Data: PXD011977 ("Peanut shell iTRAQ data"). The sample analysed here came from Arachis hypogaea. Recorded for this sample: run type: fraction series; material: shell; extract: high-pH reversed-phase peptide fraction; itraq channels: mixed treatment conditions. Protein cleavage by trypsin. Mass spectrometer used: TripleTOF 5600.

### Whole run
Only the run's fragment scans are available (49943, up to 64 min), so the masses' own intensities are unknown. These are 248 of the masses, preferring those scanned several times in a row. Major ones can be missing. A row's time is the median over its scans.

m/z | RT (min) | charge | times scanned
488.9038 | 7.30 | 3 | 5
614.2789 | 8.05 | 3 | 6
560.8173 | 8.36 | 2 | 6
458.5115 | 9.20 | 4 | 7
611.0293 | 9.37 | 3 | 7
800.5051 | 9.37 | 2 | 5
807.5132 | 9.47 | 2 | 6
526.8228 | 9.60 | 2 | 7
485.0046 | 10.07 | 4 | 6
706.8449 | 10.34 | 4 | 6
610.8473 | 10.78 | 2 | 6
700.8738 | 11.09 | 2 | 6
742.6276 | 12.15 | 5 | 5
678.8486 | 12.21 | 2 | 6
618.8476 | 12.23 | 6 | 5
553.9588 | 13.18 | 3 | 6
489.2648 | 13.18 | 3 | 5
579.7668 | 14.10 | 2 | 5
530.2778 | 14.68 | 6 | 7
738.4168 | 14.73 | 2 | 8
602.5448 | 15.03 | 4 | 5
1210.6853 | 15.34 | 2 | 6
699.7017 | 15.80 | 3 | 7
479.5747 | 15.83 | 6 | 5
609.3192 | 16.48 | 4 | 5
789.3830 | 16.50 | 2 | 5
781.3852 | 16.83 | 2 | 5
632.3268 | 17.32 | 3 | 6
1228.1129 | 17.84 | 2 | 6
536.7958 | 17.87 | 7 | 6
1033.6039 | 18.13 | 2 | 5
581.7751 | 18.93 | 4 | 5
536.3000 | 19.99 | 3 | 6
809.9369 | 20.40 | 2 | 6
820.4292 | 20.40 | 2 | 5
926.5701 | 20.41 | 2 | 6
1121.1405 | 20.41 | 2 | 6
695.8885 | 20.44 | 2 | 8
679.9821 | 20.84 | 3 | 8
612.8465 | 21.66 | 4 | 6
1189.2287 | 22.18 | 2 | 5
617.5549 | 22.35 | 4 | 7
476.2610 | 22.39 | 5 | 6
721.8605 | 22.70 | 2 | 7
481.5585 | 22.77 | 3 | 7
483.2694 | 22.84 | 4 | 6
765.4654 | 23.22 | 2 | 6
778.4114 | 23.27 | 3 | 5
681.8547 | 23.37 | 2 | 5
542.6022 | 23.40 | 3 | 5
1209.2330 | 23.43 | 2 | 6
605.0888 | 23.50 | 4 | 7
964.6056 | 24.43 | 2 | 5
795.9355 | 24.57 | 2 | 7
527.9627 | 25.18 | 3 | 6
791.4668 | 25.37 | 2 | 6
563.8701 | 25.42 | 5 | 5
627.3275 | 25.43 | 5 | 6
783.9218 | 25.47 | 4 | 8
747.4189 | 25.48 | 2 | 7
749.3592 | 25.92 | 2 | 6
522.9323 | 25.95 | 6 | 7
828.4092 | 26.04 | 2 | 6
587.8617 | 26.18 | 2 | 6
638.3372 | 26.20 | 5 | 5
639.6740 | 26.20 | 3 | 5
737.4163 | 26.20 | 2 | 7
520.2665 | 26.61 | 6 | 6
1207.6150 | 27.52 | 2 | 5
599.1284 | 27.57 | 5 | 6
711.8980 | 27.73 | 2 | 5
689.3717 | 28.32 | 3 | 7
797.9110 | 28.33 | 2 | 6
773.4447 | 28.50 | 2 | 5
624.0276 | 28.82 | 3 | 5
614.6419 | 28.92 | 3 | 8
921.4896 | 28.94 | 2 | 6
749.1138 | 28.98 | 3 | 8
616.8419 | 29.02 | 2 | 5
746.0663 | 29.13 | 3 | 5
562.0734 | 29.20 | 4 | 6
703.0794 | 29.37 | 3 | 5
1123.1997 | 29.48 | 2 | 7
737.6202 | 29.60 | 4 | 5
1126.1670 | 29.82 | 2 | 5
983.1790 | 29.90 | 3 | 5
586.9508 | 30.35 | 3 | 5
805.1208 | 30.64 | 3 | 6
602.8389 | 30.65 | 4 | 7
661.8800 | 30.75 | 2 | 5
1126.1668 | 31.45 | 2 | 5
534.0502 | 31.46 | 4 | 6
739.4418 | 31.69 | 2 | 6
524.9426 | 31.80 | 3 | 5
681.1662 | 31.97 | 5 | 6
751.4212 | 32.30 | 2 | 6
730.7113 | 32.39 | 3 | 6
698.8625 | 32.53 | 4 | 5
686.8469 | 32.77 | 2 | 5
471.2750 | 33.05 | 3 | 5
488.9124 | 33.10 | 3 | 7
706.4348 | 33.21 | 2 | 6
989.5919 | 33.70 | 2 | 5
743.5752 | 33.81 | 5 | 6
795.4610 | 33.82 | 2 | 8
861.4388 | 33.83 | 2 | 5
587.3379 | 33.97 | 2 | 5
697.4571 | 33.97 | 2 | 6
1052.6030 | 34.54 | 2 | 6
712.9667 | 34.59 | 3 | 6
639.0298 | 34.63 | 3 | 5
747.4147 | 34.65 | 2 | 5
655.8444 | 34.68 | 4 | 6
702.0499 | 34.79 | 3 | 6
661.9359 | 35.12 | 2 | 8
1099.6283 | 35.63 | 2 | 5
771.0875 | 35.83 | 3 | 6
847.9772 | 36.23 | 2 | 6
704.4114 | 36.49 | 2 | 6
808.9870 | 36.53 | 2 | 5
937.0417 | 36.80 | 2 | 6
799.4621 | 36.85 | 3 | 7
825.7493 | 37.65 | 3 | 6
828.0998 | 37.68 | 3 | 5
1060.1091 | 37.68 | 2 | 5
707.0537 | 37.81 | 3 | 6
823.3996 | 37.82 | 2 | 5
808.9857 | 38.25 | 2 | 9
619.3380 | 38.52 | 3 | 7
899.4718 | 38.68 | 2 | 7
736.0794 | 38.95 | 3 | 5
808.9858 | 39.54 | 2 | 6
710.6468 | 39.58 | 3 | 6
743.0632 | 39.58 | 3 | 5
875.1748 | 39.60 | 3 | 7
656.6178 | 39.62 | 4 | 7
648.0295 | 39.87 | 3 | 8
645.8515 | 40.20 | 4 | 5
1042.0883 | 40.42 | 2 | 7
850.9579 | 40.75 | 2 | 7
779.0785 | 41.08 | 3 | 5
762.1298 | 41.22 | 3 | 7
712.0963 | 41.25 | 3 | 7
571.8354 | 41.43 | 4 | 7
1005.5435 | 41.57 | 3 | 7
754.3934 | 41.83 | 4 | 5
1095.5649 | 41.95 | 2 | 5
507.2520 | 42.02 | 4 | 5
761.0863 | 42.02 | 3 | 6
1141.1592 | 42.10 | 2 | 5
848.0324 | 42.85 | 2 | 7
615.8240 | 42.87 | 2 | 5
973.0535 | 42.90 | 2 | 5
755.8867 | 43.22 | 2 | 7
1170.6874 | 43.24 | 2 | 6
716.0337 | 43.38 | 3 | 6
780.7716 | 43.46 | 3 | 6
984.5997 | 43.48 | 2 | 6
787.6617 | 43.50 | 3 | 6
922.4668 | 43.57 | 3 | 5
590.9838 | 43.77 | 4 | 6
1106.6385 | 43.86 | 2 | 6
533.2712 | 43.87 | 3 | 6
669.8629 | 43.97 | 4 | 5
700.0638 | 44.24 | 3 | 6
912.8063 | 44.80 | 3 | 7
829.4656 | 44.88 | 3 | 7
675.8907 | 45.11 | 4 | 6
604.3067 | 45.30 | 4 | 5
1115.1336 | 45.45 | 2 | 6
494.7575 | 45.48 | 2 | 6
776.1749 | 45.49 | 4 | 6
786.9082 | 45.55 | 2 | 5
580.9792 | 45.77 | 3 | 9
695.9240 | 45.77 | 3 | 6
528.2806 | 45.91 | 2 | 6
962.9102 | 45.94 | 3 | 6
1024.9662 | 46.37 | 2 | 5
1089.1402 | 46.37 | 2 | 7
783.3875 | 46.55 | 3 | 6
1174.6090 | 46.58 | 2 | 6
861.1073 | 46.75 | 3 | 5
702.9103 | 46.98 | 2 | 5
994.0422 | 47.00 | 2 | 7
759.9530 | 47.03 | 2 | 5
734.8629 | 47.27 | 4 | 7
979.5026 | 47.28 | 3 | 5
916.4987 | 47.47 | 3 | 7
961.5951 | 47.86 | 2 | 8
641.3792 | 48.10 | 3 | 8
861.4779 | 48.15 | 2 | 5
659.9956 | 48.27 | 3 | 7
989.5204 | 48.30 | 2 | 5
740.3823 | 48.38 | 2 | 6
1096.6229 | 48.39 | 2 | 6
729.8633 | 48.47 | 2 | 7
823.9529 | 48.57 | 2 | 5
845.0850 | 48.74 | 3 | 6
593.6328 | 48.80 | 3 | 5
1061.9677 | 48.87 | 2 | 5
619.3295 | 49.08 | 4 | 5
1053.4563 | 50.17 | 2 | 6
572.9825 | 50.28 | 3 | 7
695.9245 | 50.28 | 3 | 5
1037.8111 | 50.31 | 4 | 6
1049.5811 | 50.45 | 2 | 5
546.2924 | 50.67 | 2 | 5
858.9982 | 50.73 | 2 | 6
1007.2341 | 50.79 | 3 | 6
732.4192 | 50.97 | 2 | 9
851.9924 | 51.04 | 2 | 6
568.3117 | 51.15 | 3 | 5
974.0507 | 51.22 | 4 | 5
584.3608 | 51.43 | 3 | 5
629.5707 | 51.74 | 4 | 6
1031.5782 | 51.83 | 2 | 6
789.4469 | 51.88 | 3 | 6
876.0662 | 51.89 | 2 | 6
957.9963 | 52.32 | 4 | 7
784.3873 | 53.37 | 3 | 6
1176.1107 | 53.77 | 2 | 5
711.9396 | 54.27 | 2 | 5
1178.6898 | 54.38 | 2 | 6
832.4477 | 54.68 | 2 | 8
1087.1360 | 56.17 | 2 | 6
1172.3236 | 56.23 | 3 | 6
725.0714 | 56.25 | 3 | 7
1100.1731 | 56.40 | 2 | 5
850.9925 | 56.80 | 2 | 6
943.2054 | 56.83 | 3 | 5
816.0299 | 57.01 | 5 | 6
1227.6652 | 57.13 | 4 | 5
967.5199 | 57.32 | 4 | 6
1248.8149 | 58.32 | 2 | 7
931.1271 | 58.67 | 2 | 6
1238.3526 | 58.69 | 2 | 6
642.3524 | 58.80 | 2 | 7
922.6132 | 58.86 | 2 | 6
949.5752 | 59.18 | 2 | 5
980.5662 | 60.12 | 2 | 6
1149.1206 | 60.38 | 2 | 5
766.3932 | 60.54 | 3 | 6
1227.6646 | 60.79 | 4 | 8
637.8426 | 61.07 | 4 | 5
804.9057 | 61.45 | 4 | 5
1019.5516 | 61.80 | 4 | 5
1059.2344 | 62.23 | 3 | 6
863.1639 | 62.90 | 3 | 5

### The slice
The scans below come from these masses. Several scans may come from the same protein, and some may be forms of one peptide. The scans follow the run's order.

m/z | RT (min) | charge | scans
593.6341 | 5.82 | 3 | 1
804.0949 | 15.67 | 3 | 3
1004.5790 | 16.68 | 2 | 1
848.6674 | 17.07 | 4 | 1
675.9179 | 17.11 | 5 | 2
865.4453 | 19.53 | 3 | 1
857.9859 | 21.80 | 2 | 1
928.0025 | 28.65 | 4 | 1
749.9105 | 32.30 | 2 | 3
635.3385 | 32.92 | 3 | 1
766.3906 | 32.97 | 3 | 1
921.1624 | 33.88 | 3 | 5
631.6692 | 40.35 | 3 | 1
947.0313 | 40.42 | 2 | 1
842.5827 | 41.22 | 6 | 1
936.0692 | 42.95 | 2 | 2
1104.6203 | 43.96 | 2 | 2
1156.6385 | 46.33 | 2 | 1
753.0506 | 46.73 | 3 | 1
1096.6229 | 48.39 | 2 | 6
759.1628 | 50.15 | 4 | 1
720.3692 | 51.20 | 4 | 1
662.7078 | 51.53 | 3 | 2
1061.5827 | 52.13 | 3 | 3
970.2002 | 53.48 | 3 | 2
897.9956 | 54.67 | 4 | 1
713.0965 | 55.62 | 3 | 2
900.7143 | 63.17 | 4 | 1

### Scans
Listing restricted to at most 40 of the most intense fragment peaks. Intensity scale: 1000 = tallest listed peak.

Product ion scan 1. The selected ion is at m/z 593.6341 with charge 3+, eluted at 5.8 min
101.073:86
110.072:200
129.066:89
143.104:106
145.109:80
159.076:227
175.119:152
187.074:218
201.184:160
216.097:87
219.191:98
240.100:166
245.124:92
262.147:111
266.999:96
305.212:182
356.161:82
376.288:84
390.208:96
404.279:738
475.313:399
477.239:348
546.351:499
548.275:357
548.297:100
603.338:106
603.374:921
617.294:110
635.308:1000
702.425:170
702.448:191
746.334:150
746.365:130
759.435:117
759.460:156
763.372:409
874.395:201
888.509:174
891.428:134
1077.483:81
What each peak is: 175.119 [y1]; 262.147 [y2]; 390.208 [y3]; 477.239 [y4]; 548.275 [y5]; 635.308 [y6]; 763.372 [y7]; 891.428 [y8]; 1077.483 [y10]; 617.294 [y12++]; 404.279 [b1]; 475.313 [b2]; 546.351 [b3]; 603.374 [b4]; 702.448 [b5]; 759.460 [b6]; 888.509 [b7]; 245.124 [y2-NH3]; 746.334 [y7-NH3]; 874.395 [y8-NH3]; 376.288 [a1]; 129.066 [int. AG]; 159.076 [int. SA]; 216.097 [int. QS]; 305.212 [whole tag]
Candidates, best first:
  (itraq8)-VAAGVGEQQSASQSR, probability 99%
From: Uncharacterized protein (Ahy_B01g052732, A0A445AQ93)

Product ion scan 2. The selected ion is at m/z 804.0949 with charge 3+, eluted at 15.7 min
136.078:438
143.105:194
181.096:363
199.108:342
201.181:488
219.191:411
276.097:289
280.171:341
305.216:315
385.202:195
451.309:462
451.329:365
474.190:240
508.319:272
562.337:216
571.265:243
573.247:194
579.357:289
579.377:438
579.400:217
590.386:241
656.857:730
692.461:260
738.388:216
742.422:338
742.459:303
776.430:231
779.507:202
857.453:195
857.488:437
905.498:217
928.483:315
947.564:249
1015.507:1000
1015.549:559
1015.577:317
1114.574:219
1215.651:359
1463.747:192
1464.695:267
What each peak is: 451.309 [y1]; 579.377 [y3]; 692.461 [y4]; 779.507 [y5]; 947.564 [y7]; 590.386 [b3]; 776.430 [b5]; 905.498 [b6]; 1215.651 [y10-H2O]
Candidates, best first:
  (itraq8)-TLAADESQGN(deam)GNPASLAGK(itraq8), probability 50%
  (itraq8)-TLAADESQGNGNPASLAGK(itraq8) isolated at M+1, probability 15%
  (itraq8)-TLAADESQGNGN(deam)PASLAGK(itraq8), probability 5%
From: Ras-related protein (Ahy_A03g010616, A0A445DMY3), if the peptide is right

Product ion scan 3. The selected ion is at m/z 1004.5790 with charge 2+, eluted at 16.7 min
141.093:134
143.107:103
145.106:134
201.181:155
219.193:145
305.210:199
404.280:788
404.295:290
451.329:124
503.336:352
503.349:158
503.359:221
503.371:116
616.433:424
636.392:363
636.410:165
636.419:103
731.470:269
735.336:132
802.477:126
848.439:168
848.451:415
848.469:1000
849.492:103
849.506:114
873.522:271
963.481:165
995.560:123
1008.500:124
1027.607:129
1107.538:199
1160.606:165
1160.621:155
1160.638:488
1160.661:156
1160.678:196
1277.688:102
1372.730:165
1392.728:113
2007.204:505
What each peak is: 636.392 [y3]; 848.469 [y5]; 1277.688 [y10]; 404.280 [b1]; 503.349 [b2]; 616.433 [b3]; 731.470 [b4]; 873.522 [b6]; 1160.638 [b9]; 1372.730 [b11]; 1027.607 [b8-H2O]; 995.560 [precursor-H2O++]; 305.210 [whole tag]
Candidates, best first:
  (itraq8)-VVIDAATADPDGQK(itraq8), probability 99%
From: ATP citrate synthase (Ahy_A05g025243, A0A445D8E6)

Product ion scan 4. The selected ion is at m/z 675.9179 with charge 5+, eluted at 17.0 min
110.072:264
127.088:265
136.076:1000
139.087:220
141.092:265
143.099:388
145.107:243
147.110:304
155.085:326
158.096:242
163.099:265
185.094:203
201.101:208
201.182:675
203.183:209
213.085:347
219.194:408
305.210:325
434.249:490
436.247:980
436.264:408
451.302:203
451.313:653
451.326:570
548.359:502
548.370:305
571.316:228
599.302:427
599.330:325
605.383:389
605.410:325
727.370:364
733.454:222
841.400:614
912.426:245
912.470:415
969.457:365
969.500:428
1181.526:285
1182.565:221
What each peak is: 451.313 [y1]; 548.370 [y2]; 605.383 [y3]; 733.454 [y5]; 436.247 [b1]; 599.302 [b2]; 727.370 [b3]; 841.400 [b5]; 912.470 [b6]; 969.457 [b7]; 1181.526 [b9]; 571.316 [a2]; 136.076 [imm. Y]; 305.210 [whole tag]
Candidates, best first:
  (itraq8)-MYQGGAGPDVGGAGAAEDDYAPSGGSGAGPK(itraq8), probability 60%
From: Heat shock cognate 70 kDa protein (Ahy_B06g081994, A0A444YMG7), if the peptide is right

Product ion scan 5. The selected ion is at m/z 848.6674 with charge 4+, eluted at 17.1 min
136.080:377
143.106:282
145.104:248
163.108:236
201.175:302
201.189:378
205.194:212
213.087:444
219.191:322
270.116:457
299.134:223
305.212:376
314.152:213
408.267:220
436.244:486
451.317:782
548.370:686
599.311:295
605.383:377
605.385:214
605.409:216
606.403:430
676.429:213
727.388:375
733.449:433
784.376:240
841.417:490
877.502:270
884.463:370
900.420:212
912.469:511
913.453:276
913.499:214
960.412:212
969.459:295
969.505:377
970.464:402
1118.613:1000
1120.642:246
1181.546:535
What each peak is: 451.317 [y1]; 548.370 [y2]; 605.385 [y3]; 676.429 [y4]; 733.449 [y5]; 877.502 [y7]; 599.311 [b2]; 727.388 [b3]; 841.417 [b5]; 912.469 [b6]; 969.459 [b7]; 1181.546 [b9]; 884.463 [a6]; 305.212 [whole tag]
Candidates, best first:
  (itraq8)-MYQGGAGPDVGGAGAAEDDYAP(ox)SGGSGAGPK(itraq8), probability 45%
  (itraq8)-MYQGGAGP(ox)DVGGAGAAEDDYAPSGGSGAGPK(itraq8), probability 40%
From: Heat shock cognate 70 kDa protein (Ahy_B06g081994, A0A444YMG7)

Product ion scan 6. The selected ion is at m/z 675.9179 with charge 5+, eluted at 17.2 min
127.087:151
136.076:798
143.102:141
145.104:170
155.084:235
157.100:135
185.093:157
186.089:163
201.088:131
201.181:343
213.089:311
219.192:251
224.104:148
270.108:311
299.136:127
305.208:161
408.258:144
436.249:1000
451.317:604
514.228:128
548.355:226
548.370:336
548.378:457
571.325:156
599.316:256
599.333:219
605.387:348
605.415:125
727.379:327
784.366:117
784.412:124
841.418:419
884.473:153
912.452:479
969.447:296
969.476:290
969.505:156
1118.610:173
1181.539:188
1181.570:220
What each peak is: 451.317 [y1]; 548.370 [y2]; 605.387 [y3]; 1118.610 [y10]; 436.249 [b1]; 599.316 [b2]; 727.379 [b3]; 841.418 [b5]; 912.452 [b6]; 969.476 [b7]; 408.258 [a1]; 571.325 [a2]; 185.093 [int. PS]; 186.089 [int. QG]; 201.088 [int. AE]; 213.089 [int. PD]; 270.108 [int. GPD]; 299.136 [int. PSGG]; 136.076 [imm. Y]
Candidates, best first:
  (itraq8)-MYQGGAGPDVGGAGAAEDDYAPSGGSGAGPK(itraq8), probability 90%
From: Heat shock cognate 70 kDa protein (Ahy_B06g081994, A0A444YMG7)

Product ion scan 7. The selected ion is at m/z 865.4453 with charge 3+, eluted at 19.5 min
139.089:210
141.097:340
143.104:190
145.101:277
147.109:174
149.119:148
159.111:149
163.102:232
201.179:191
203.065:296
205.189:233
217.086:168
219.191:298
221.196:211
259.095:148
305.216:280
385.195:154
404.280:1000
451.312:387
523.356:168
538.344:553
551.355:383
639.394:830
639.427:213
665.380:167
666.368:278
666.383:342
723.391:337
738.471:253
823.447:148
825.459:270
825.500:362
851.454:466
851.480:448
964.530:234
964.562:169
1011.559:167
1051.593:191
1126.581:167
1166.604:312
What each peak is: 451.312 [y1]; 538.344 [y2]; 639.394 [y3]; 738.471 [y4]; 825.500 [y5]; 1011.559 [y7]; 1126.581 [y8]; 404.280 [b1]; 551.355 [b2]; 666.383 [b3]; 723.391 [b4]; 851.454 [b5]; 964.530 [b6]; 1051.593 [b7]; 1166.604 [b8]; 523.356 [a2]; 203.065 [int. SD]
Candidates, best first:
  (itraq8)-VFN(deam)GQISDSNTDADSVTSK(itraq8), probability 95%
From: histone acetyltransferase (Ahy_A03g011405, A0A445DQM7)

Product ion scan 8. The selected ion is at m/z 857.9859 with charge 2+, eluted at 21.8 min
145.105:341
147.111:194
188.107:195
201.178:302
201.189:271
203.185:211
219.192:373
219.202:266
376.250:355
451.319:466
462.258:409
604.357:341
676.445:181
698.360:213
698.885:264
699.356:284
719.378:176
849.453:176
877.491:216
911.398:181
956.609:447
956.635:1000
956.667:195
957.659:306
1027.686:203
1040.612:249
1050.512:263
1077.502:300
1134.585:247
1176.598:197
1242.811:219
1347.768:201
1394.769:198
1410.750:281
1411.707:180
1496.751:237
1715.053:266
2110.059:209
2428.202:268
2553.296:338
What each peak is: 451.319 [y1]; 376.250 [b1]; 604.357 [b3]; 719.378 [b4]; 1050.512 [b7]; 849.453 [precursor-NH3++]
Candidates, best first:
  (itraq8)-ALDDAEMTIK(itraq8), probability 99%
From: Uncharacterized protein (Ahy_A02g008350, A0A445EE91)

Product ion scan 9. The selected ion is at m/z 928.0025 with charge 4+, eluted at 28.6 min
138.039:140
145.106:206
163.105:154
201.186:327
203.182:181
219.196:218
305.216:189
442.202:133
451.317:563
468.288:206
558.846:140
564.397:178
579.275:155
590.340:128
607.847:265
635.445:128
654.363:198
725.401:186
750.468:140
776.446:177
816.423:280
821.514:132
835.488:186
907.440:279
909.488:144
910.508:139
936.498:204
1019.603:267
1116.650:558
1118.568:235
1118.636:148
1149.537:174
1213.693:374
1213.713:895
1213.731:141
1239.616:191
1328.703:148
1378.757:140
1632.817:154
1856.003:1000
What each peak is: 451.317 [y1]; 564.397 [y2]; 635.445 [y3]; 750.468 [y4]; 821.514 [y5]; 1019.603 [y7]; 1116.650 [y8]; 1213.713 [y9]; 654.363 [b2]; 725.401 [b3]; 936.498 [b5]; 816.423 [b12++]; 1239.616 [b21-H2O++]; 305.216 [whole tag]
Candidates, best first:
  (itraq8)-YWAPNPHTGVFGPPAGTDQPTPPPTADAIK(itraq8), probability 90%
From: Uncharacterized protein (Ahy_A05g024815, A0A445D6U2)

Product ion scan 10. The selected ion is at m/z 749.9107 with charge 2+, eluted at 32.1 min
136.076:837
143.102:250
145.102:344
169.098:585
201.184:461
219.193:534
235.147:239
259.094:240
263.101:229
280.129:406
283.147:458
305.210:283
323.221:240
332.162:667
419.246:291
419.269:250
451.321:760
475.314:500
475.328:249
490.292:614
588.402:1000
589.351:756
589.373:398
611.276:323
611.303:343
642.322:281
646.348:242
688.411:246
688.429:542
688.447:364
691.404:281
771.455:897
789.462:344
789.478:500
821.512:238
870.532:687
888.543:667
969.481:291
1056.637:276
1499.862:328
What each peak is: 280.129 [y2]; 611.276 [y5]; 490.292 [b2]; 688.429 [b4]; 789.478 [b5]; 888.543 [b6]; 1056.637 [b8]; 263.101 [y2-NH3]; 771.455 [b5-H2O]; 870.532 [b6-H2O]; 332.162 [int. PAY]; 136.076 [imm. Y]; 305.210 [whole tag]
Candidates, best first:
  (itraq8)-NAVVTVPAYFN, probability 99%
From: Heat shock cognate 70 kDa protein (Ahy_B06g081994, A0A444YMG7)

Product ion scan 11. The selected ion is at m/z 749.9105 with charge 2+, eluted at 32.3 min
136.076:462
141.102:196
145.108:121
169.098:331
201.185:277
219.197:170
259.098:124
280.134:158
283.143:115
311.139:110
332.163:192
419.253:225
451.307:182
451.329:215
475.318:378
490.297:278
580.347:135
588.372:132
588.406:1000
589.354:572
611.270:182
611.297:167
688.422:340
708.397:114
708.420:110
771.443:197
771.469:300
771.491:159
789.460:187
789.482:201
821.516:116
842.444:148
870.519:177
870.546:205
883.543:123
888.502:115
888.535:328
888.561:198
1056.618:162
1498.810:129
The same precursor as scan 10 and at about the same time. Recurring here: that scan's b2, b4, b5, b6, b8, y2 and y5.
What each peak is: 280.134 [y2]; 611.270 [y5]; 419.253 [b1]; 490.297 [b2]; 589.354 [b3]; 688.422 [b4]; 789.482 [b5]; 888.535 [b6]; 1056.618 [b8]; 771.469 [b5-H2O]; 870.546 [b6-H2O]; 1498.810 [precursor]; 136.076 [imm. Y]
Candidates, best first:
  (itraq8)-NAVVTVPAYFN, probability 99%
From: Heat shock cognate 70 kDa protein (Ahy_B06g081994, A0A444YMG7)

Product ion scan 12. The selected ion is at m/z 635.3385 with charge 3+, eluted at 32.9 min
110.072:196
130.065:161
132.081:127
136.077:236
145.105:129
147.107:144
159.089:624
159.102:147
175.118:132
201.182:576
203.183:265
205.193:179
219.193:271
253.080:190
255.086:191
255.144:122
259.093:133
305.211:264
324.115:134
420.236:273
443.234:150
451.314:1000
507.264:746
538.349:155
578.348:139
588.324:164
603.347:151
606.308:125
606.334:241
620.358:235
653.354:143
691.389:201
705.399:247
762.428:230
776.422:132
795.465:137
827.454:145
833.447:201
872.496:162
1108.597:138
What each peak is: 175.118 [y1]; 827.454 [y7]; 507.264 [b2]; 620.358 [b3]; 691.389 [b4]; 762.428 [b5]; 255.144 [y2-NH3]; 110.072 [imm. H]; 159.089 [imm. W]; 305.211 [whole tag]
Candidates, best first:
  (itraq8)-SDLAAWESHAIFPR, probability 90%
From: alcohol dehydrogenase (Ahy_A05g023670, A0A445D485)

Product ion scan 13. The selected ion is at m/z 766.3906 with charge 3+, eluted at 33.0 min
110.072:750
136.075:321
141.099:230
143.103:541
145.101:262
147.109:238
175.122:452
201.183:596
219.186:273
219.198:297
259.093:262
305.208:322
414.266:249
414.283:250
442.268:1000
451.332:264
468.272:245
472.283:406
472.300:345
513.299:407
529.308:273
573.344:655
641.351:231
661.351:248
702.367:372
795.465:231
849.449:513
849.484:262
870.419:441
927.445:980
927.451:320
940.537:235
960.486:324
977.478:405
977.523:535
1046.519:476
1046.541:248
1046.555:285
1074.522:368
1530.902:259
What each peak is: 175.122 [y1]; 472.283 [y4]; 573.344 [y5]; 702.367 [y6]; 849.449 [y7]; 977.523 [y8]; 442.268 [b1]; 513.299 [b2]; 641.351 [b3]; 870.419 [b5]; 927.451 [b6]; 1074.522 [b7]; 960.486 [y8-NH3]; 414.283 [a1]; 1046.519 [a7]; 110.072 [imm. H]
Candidates, best first:
  (itraq8)-HAQNDGFFVQFETPSLR, probability 99%
From: Uncharacterized protein (Ahy_A02g008350, A0A445EE91)

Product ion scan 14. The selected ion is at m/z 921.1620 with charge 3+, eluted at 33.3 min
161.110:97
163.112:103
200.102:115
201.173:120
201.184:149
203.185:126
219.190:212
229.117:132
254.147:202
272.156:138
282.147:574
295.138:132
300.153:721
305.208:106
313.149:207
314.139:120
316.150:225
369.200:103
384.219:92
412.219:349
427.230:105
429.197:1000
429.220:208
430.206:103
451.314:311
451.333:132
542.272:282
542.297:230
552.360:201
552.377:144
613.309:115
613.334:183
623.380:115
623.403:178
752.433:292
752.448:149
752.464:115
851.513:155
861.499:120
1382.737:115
What each peak is: 451.314 [y1]; 552.360 [y2]; 623.403 [y3]; 752.448 [y4]; 851.513 [y5]; 1382.737 [y10]; 300.153 [b3]; 429.197 [b4]; 542.272 [b5]; 613.309 [b6]; 282.147 [b3-H2O]; 272.156 [a3]; 200.102 [int. AQ]; 229.117 [int. VE]; 295.138 [int. PTN-H2O]; 313.149 [int. PTN]; 316.150 [int. SVE]; 412.219 [int. VPTN]; 427.230 [int. AQQV]
Candidates, best first:
  (ac)-ASVEIAQQVPTNVTETEAVEATK(itraq8), probability 90%
From: Uncharacterized protein (Ahy_A01g000719, A0A445EL02)

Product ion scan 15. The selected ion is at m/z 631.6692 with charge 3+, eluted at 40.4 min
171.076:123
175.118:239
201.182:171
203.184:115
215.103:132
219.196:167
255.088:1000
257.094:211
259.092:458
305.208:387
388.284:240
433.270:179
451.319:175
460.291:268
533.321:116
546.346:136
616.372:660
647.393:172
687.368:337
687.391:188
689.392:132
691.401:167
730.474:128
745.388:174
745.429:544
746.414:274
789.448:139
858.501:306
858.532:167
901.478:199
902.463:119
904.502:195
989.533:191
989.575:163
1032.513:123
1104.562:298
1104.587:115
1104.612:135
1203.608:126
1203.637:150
What each peak is: 175.118 [y1]; 789.448 [y7]; 1032.513 [y9]; 433.270 [b1]; 546.346 [b2]; 730.474 [b4]; 989.575 [b6]; 1104.612 [b7]
Candidates, best first:
  (itraq8)-QILAMQDSITALER, probability 90%
From: Delta(3,5)-Delta(2,4)-dienoyl-CoA isomerase (Ahy_A09g041696, A0A445BDI0)

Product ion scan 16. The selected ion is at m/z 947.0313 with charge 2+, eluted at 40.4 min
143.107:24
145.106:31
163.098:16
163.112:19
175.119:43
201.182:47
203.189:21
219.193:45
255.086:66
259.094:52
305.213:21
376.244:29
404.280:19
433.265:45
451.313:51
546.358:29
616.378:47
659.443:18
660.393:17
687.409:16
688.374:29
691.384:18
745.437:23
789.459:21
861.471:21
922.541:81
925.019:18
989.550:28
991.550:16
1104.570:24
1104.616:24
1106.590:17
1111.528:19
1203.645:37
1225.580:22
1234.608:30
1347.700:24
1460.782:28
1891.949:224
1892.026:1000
The same neutral mass as scan 15, in a different charge state and at about the same time. The peaks in common include scan 15's b1, b2, b7, y1 and y7.
What each peak is: 175.119 [y1]; 789.459 [y7]; 1234.608 [y11]; 1347.700 [y12]; 1460.782 [y13]; 433.265 [b1]; 546.358 [b2]; 659.443 [b3]; 1104.616 [b7]; 305.213 [whole tag]
Candidates, best first:
  (itraq8)-QILAMQDSITALER, probability 90%
From: Delta(3,5)-Delta(2,4)-dienoyl-CoA isomerase (Ahy_A09g041696, A0A445BDI0)

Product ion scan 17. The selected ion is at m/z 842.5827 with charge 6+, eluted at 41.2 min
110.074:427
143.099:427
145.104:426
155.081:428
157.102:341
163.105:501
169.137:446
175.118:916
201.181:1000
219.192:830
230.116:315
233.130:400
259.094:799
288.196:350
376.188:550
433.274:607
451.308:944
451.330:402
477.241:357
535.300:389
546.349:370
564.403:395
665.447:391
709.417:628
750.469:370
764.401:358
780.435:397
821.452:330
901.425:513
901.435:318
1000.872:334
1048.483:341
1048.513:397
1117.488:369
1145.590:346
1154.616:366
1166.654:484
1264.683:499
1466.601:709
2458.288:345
What each peak is: 564.403 [y2]; 665.447 [y3]; 1166.654 [y8]; 535.300 [b2]; 901.435 [b5]; 1048.513 [b6]; 1466.601 [b9]; 110.074 [imm. H]
Candidates, best first:
  (itraq8)-TENHDFC(cam)EEVSSC(cam)PVASGDFVISHTQTLPSFTPPGSYTLK(itraq8), probability 60%
From: MD-2-related lipid-recognition domain-containing protein (Ahy_B03g067213, A0A445A645), if the peptide is right

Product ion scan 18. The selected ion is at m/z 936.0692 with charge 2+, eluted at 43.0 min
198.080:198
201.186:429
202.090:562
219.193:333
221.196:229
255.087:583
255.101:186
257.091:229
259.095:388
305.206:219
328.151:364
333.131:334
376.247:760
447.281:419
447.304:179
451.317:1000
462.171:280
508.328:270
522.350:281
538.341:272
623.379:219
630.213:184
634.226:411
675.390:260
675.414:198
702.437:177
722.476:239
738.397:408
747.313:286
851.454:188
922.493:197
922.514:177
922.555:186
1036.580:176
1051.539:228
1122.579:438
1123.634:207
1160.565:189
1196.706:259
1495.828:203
What each peak is: 451.317 [y1]; 522.350 [y2]; 722.476 [y4]; 1196.706 [y8]; 1495.828 [y11]; 376.247 [b1]; 447.281 [b2]; 675.390 [b4]; 1036.580 [b7]
Candidates, best first:
  (itraq8)-AALDFDVLSIAK(itraq8), probability 99%
From: Phospholipase A-2-activating protein (Ahy_B03g068150, A0A445A8S8)

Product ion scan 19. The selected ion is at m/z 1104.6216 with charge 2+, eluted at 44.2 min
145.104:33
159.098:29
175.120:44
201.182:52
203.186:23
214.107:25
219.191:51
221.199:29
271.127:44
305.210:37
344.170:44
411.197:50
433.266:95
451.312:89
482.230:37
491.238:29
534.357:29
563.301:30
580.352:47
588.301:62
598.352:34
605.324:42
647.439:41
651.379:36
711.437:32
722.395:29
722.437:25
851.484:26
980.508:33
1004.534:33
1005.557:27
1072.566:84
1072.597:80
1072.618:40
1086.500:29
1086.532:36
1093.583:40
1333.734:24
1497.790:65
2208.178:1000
What each peak is: 451.312 [y1]; 598.352 [y2]; 711.437 [y3]; 433.266 [b1]; 651.379 [b3]; 980.508 [b6]; 1093.583 [b7]; 534.357 [y2-CH4SO]; 647.439 [y3-CH4SO]; 1072.597 [precursor-CH4SO++]; 2208.178 [precursor]; 305.210 [whole tag]
Candidates, best first:
  (itraq8)-QFAAEEISSMVLM(ox)K(itraq8), probability 90%
From: Heat shock cognate 70 kDa protein (Ahy_B06g081994, A0A444YMG7)

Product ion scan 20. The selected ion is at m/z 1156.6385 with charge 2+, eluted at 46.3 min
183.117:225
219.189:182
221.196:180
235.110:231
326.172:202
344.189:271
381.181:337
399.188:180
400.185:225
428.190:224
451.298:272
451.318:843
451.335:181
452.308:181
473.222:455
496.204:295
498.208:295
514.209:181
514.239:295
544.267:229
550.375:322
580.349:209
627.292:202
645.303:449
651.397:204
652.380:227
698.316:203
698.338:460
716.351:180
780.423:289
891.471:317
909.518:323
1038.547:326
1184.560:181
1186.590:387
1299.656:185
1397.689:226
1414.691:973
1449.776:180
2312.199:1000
What each peak is: 451.318 [y1]; 473.222 [b4]; 544.267 [b5]; 645.303 [b6]; 716.351 [b7]; 326.172 [b3-H2O]; 627.292 [b6-H2O]; 698.338 [b7-H2O]
Candidates, best first:
  (ac)-STLEATAFTEEQEALVVK(itraq8), probability 90%
From: Non-symbiotic hemoglobin (GLB1, A0A342LJ68)

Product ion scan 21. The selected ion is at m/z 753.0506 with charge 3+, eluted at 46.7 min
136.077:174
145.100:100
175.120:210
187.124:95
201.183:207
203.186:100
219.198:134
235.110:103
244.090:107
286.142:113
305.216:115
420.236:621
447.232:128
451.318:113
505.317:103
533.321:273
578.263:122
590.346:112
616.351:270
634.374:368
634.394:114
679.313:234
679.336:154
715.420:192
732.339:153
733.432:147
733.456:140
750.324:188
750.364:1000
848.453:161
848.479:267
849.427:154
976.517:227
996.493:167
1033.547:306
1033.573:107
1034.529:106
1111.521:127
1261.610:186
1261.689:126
What each peak is: 175.120 [y1]; 447.232 [y4]; 578.263 [y5]; 679.313 [y6]; 750.364 [y7]; 849.427 [y8]; 996.493 [y9]; 1111.521 [y10]; 420.236 [b1]; 533.321 [b2]; 634.374 [b3]; 733.432 [b4]; 848.479 [b5]; 976.517 [b6]; 1033.547 [b7]; 732.339 [y7-H2O]; 616.351 [b3-H2O]; 715.420 [b4-H2O]; 244.090 [int. DQ]; 286.142 [int. GLD]
Candidates, best first:
  (itraq8)-DLTVDQGLDFVATMNSAR, probability 99%
From: Delta(3,5)-Delta(2,4)-dienoyl-CoA isomerase (Ahy_A09g041696, A0A445BDI0)

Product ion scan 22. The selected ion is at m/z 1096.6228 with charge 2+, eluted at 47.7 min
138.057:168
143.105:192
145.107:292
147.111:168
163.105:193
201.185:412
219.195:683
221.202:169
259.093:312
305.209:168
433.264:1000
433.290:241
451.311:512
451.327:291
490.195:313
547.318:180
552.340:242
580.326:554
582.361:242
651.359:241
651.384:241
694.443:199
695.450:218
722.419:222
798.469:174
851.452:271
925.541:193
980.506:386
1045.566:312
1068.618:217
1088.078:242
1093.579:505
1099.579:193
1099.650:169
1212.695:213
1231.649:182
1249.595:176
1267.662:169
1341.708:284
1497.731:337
Relative to scan 19, this peptide measures about 16.00 Da lighter. Recurring here: scan 19's b1, b3, b6, b7 and y1. Shifted by that mass: that scan's y2 to 582.361, y3 to 695.450.
What each peak is: 451.311 [y1]; 582.361 [y2]; 695.450 [y3]; 925.541 [y5]; 1212.695 [y8]; 433.264 [b1]; 651.384 [b3]; 722.419 [b4]; 851.452 [b5]; 980.506 [b6]; 1093.579 [b7]; 1267.662 [b9]; 1497.731 [b11]; 552.340 [a2]; 1088.078 [precursor-NH3++]; 259.093 [int. EE]; 305.209 [whole tag]
Candidates, best first:
  (itraq8)-QFAAEEISSMVLMK(itraq8), probability 99%
From: Heat shock cognate 70 kDa protein (Ahy_B06g081994, A0A444YMG7)

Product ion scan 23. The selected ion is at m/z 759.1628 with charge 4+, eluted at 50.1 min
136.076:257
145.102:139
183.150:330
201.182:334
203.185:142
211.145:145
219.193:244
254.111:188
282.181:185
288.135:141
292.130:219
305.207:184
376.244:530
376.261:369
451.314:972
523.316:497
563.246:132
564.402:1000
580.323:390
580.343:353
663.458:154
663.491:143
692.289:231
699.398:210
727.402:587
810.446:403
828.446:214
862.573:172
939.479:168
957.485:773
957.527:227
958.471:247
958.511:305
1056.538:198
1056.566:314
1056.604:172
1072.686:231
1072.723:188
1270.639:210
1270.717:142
What each peak is: 451.314 [y1]; 564.402 [y2]; 663.458 [y3]; 862.573 [y5]; 1072.686 [y7]; 376.244 [b1]; 523.316 [b2]; 580.343 [b3]; 727.402 [b4]; 828.446 [b5]; 957.485 [b6]; 1056.566 [b7]; 1270.639 [b9]; 810.446 [b5-H2O]; 939.479 [b6-H2O]; 282.181 [int. PIA]; 136.076 [imm. Y]; 305.207 [whole tag]
Candidates, best first:
  (itraq8)-AFGFTEVVDPSSYQEPIAQVIK(itraq8), probability 99%
From: alcohol dehydrogenase (Ahy_A05g023670, A0A445D485)

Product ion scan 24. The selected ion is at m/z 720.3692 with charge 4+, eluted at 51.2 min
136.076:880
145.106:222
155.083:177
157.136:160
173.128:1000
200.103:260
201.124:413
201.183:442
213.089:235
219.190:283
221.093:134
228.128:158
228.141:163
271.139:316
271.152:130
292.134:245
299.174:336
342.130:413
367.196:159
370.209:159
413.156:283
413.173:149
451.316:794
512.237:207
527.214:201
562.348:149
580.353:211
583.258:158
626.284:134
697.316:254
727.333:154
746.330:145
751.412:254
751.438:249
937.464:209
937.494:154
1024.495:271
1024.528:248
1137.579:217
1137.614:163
What each peak is: 451.316 [y1]; 580.353 [y2]; 751.438 [y4]; 937.494 [y6]; 1024.528 [y7]; 1137.614 [y8]; 201.124 [b2]; 727.333 [b7]; 562.348 [y2-H2O]; 173.128 [a2]; 200.103 [int. QA]; 213.089 [int. PD]; 221.093 [int. YG]; 299.174 [int. AVQ]; 342.130 [int. PDE]; 370.209 [int. AAVQ]; 512.237 [int. PDEAV]; 136.076 [imm. Y]
Candidates, best first:
  SINPDEAVAYGAAVQAAILSGEGNEK(itraq8), probability 90%
From: Heat shock cognate 70 kDa protein (Ahy_B06g081994, A0A444YMG7)

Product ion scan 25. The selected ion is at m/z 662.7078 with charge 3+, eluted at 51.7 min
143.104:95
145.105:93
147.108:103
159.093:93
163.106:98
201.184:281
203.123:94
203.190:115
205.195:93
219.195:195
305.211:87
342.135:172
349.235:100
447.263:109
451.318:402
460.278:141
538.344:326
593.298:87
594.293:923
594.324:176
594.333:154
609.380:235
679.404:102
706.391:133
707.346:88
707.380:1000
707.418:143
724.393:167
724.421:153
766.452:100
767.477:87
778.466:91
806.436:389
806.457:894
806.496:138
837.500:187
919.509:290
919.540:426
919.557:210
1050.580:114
What each peak is: 451.318 [y1]; 538.344 [y2]; 609.380 [y3]; 724.421 [y4]; 837.500 [y5]; 594.293 [b3]; 707.380 [b4]; 806.457 [b5]; 919.540 [b6]; 1050.580 [b7]; 706.391 [y4-H2O]; 460.278 [y6-NH3++]; 778.466 [a5]; 305.211 [whole tag]
Candidates, best first:
  (itraq8)-SSDIVLMVLDASK(itraq8), probability 99%
From: Developmentally-regulated G-protein (Ahy_B09g095789, A0A444XHH6)

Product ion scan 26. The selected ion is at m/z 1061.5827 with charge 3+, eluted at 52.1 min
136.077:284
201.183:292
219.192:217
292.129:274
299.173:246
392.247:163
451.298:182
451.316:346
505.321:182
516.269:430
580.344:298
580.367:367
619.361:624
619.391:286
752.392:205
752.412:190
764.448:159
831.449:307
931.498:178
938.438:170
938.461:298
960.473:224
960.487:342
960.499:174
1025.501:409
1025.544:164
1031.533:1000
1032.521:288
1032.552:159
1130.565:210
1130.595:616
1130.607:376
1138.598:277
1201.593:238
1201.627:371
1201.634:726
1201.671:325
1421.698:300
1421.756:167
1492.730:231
What each peak is: 451.316 [y1]; 580.367 [y2]; 392.247 [b1]; 505.321 [b2]; 619.361 [b3]; 831.449 [b5]; 960.499 [b6]; 1031.533 [b7]; 1130.595 [b8]; 1201.634 [b9]; 1421.698 [b11]; 1492.730 [b12]; 752.392 [y12-NH3++]; 292.129 [int. AYG]; 299.173 [int. AVQ]; 136.077 [imm. Y]
Candidates, best first:
  (itraq8)-SINPDEAVAYGAAVQAAILSGEGNEK(itraq8), probability 90%
From: Heat shock cognate 70 kDa protein (Ahy_B06g081994, A0A444YMG7)

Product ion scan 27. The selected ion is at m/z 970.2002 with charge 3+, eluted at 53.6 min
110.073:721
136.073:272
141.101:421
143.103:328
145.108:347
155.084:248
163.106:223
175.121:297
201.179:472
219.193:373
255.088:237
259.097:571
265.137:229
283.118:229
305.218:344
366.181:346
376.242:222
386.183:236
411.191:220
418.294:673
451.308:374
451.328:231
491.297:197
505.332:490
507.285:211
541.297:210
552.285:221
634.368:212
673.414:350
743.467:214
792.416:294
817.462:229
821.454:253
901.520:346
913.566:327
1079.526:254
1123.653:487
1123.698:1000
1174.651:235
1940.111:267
What each peak is: 175.121 [y1]; 913.566 [y9]; 1123.698 [y11]; 418.294 [b1]; 505.332 [b2]; 673.414 [b4]; 901.520 [b6]; 792.416 [b12++]; 366.181 [int. IDH]; 110.073 [imm. H]
Candidates, best first:
  (itraq8)-ISPAIDHLDAMDSDPLGLGLAVVER, probability 90%
From: NADH:flavin oxidoreductase/NADH oxidase N-terminal domain-containing protein (Ahy_Scaffold9g108598, A0A444WMX5)

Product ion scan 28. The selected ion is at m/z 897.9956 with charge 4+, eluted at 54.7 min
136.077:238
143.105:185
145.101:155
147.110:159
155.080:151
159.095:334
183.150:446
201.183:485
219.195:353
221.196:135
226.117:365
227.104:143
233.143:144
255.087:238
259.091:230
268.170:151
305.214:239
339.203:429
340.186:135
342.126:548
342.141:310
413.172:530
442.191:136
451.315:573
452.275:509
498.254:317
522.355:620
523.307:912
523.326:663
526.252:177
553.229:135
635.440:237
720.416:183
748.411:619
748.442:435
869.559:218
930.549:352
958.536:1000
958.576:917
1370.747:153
What each peak is: no ion series assigned
Candidates, best first: unidentified

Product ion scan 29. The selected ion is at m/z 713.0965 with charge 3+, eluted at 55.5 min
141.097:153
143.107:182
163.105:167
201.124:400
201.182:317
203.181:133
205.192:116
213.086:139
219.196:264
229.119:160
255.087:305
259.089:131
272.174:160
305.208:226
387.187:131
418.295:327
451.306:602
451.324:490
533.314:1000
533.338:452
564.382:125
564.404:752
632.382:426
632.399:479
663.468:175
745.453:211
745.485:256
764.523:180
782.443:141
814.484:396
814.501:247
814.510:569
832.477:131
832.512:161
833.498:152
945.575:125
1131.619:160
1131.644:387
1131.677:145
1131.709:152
What each peak is: 451.324 [y1]; 564.404 [y2]; 663.468 [y3]; 764.523 [y4]; 418.295 [b1]; 533.314 [b2]; 632.399 [b3]; 745.485 [b4]; 832.512 [b5]; 945.575 [b6]; 1131.644 [b8]; 814.501 [b5-H2O]; 201.124 [int. IS]; 229.119 [int. DL]; 387.187 [int. SIAD]
Candidates, best first:
  (itraq8)-LDVISIADLETVIK(itraq8), probability 99%
From: DNA replication licensing factor MCM3 (Ahy_A03g010419, A0A445DM54)

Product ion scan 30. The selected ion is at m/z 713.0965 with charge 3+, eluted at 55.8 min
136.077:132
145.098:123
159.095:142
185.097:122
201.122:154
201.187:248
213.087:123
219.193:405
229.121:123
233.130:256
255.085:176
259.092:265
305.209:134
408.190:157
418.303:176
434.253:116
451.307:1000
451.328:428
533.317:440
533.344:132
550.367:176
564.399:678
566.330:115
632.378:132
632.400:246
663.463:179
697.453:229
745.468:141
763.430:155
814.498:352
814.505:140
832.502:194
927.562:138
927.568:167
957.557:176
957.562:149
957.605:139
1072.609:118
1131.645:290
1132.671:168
Same precursor as scan 29 and at about the same time. The peaks in common include scan 29's b2, b4, b5, b8, y2 and y3.
What each peak is: 451.307 [y1]; 564.399 [y2]; 663.463 [y3]; 533.317 [b2]; 632.378 [b3]; 745.468 [b4]; 832.502 [b5]; 1131.645 [b8]; 814.498 [b5-H2O]; 927.568 [b6-H2O]; 305.209 [whole tag]
Candidates, best first:
  (itraq8)-LDVISIADLETVIK(itraq8), probability 99%
From: DNA replication licensing factor MCM3 (Ahy_A03g010419, A0A445DM54)

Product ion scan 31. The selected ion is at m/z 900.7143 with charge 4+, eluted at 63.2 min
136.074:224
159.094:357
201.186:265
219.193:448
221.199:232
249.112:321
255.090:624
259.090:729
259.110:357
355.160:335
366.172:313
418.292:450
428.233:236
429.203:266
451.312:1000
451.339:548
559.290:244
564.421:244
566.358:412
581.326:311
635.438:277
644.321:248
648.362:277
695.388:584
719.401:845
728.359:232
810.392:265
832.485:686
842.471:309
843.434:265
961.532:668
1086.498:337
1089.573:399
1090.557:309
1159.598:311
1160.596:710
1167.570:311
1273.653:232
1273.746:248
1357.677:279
What each peak is: 451.312 [y1]; 695.388 [y3]; 842.471 [y4]; 418.292 [b1]; 832.485 [b5]; 961.532 [b6]; 1090.557 [b7]; 428.233 [int. IQW]; 159.094 [imm. W]
Candidates, best first:
  (itraq8)-IEDAVEEAIQWLEGNQLAEADEFEDK(itraq8), probability 90%
From: a variant or close relative of Heat shock cognate 70 kDa protein (Ahy_B06g081994, A0A444YMG7)

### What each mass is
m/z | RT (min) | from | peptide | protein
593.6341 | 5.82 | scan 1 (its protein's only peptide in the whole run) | (itraq8)-VAAGVGEQQSASQSR | Uncharacterized protein (A0A445AQ93) (rests on one peptide)
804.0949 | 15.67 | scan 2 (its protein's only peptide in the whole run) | (itraq8)-TLAADESQGN(deam)GNPASLAGK(itraq8) (uncertain) | Ras-related protein (A0A445DMY3), if the peptide is right (rests on one peptide)
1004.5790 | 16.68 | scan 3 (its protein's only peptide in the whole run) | (itraq8)-VVIDAATADPDGQK(itraq8) | ATP citrate synthase (A0A445D8E6) (rests on one peptide)
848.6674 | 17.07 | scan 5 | (itraq8)-MYQGGAGPDVGGAGAAEDDYAP(ox)SGGSGAGPK(itraq8) (site uncertain) | Heat shock cognate 70 kDa protein (A0A444YMG7)
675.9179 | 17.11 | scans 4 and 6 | (itraq8)-MYQGGAGPDVGGAGAAEDDYAPSGGSGAGPK(itraq8) | Heat shock cognate 70 kDa protein (A0A444YMG7)
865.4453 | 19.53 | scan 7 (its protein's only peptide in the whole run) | (itraq8)-VFN(deam)GQISDSNTDADSVTSK(itraq8) | histone acetyltransferase (A0A445DQM7) (rests on one peptide)
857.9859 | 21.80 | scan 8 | (itraq8)-ALDDAEMTIK(itraq8) | Uncharacterized protein (A0A445EE91)
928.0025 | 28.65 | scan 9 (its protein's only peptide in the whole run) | (itraq8)-YWAPNPHTGVFGPPAGTDQPTPPPTADAIK(itraq8) | Uncharacterized protein (A0A445D6U2) (rests on one peptide)
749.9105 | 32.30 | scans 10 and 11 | (itraq8)-NAVVTVPAYFN | Heat shock cognate 70 kDa protein (A0A444YMG7)
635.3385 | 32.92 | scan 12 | (itraq8)-SDLAAWESHAIFPR | alcohol dehydrogenase (A0A445D485)
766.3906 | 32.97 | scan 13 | (itraq8)-HAQNDGFFVQFETPSLR | Uncharacterized protein (A0A445EE91)
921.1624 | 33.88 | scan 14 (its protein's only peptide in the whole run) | (ac)-ASVEIAQQVPTNVTETEAVEATK(itraq8) | Uncharacterized protein (A0A445EL02) (rests on one peptide)
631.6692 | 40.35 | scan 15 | (itraq8)-QILAMQDSITALER | Delta(3,5)-Delta(2,4)-dienoyl-CoA isomerase (A0A445BDI0)
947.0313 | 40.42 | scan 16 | (itraq8)-QILAMQDSITALER | Delta(3,5)-Delta(2,4)-dienoyl-CoA isomerase (A0A445BDI0)
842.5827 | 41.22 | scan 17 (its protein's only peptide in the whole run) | (itraq8)-TENHDFC(cam)EEVSSC(cam)PVASGDFVISHTQTLPSFTPPGSYTLK(itraq8) (uncertain) | MD-2-related lipid-recognition domain-containing protein (A0A445A645), if the peptide is right (rests on one peptide)
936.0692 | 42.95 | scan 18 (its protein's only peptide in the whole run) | (itraq8)-AALDFDVLSIAK(itraq8) | Phospholipase A-2-activating protein (A0A445A8S8) (rests on one peptide)
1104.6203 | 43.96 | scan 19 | (itraq8)-QFAAEEISSMVLM(ox)K(itraq8) | Heat shock cognate 70 kDa protein (A0A444YMG7)
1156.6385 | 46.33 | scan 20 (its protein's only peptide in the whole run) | (ac)-STLEATAFTEEQEALVVK(itraq8) | GLB1 (rests on one peptide)
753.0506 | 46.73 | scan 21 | (itraq8)-DLTVDQGLDFVATMNSAR | Delta(3,5)-Delta(2,4)-dienoyl-CoA isomerase (A0A445BDI0)
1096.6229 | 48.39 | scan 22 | (itraq8)-QFAAEEISSMVLMK(itraq8) | Heat shock cognate 70 kDa protein (A0A444YMG7)
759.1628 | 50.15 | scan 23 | (itraq8)-AFGFTEVVDPSSYQEPIAQVIK(itraq8) | alcohol dehydrogenase (A0A445D485)
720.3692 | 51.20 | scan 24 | SINPDEAVAYGAAVQAAILSGEGNEK(itraq8) | Heat shock cognate 70 kDa protein (A0A444YMG7)
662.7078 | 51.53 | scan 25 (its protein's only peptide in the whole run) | (itraq8)-SSDIVLMVLDASK(itraq8) | Developmentally-regulated G-protein (A0A444XHH6) (rests on one peptide)
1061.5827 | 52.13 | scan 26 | (itraq8)-SINPDEAVAYGAAVQAAILSGEGNEK(itraq8) | Heat shock cognate 70 kDa protein (A0A444YMG7)
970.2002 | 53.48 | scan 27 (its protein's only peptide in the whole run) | (itraq8)-ISPAIDHLDAMDSDPLGLGLAVVER | NADH:flavin oxidoreductase/NADH oxidase N-terminal domain-containing protein (A0A444WMX5) (rests on one peptide)
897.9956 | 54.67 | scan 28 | unknown | -
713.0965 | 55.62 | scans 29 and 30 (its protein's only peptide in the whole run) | (itraq8)-LDVISIADLETVIK(itraq8) | DNA replication licensing factor MCM3 (A0A445DM54) (rests on one peptide)
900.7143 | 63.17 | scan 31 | (itraq8)-IEDAVEEAIQWLEGNQLAEADEFEDK(itraq8) | a variant or close relative of Heat shock cognate 70 kDa protein (A0A444YMG7)

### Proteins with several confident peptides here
- Scans 5, 6, 10, 11, 19, 22, 24, 26 and 31: 5 peptides of Heat shock cognate 70 kDa protein (Ahy_B06g081994, A0A444YMG7) or of its close relatives. Scan 4 may belong here too.
- Scans 8 and 13: 2 peptides of Uncharacterized protein (Ahy_A02g008350, A0A445EE91). These scans cover residues 64-73 and 401-417 of its 458 residues.
- Scans 12 and 23: 2 peptides of alcohol dehydrogenase (Ahy_A05g023670, A0A445D485). These scans cover residues 52-65 and 268-289 of its 410 residues.
- Scans 15, 16 and 21: 2 peptides of Delta(3,5)-Delta(2,4)-dienoyl-CoA isomerase (Ahy_A09g041696, A0A445BDI0). These scans cover residues 93-106 and 231-248 of its 272 residues.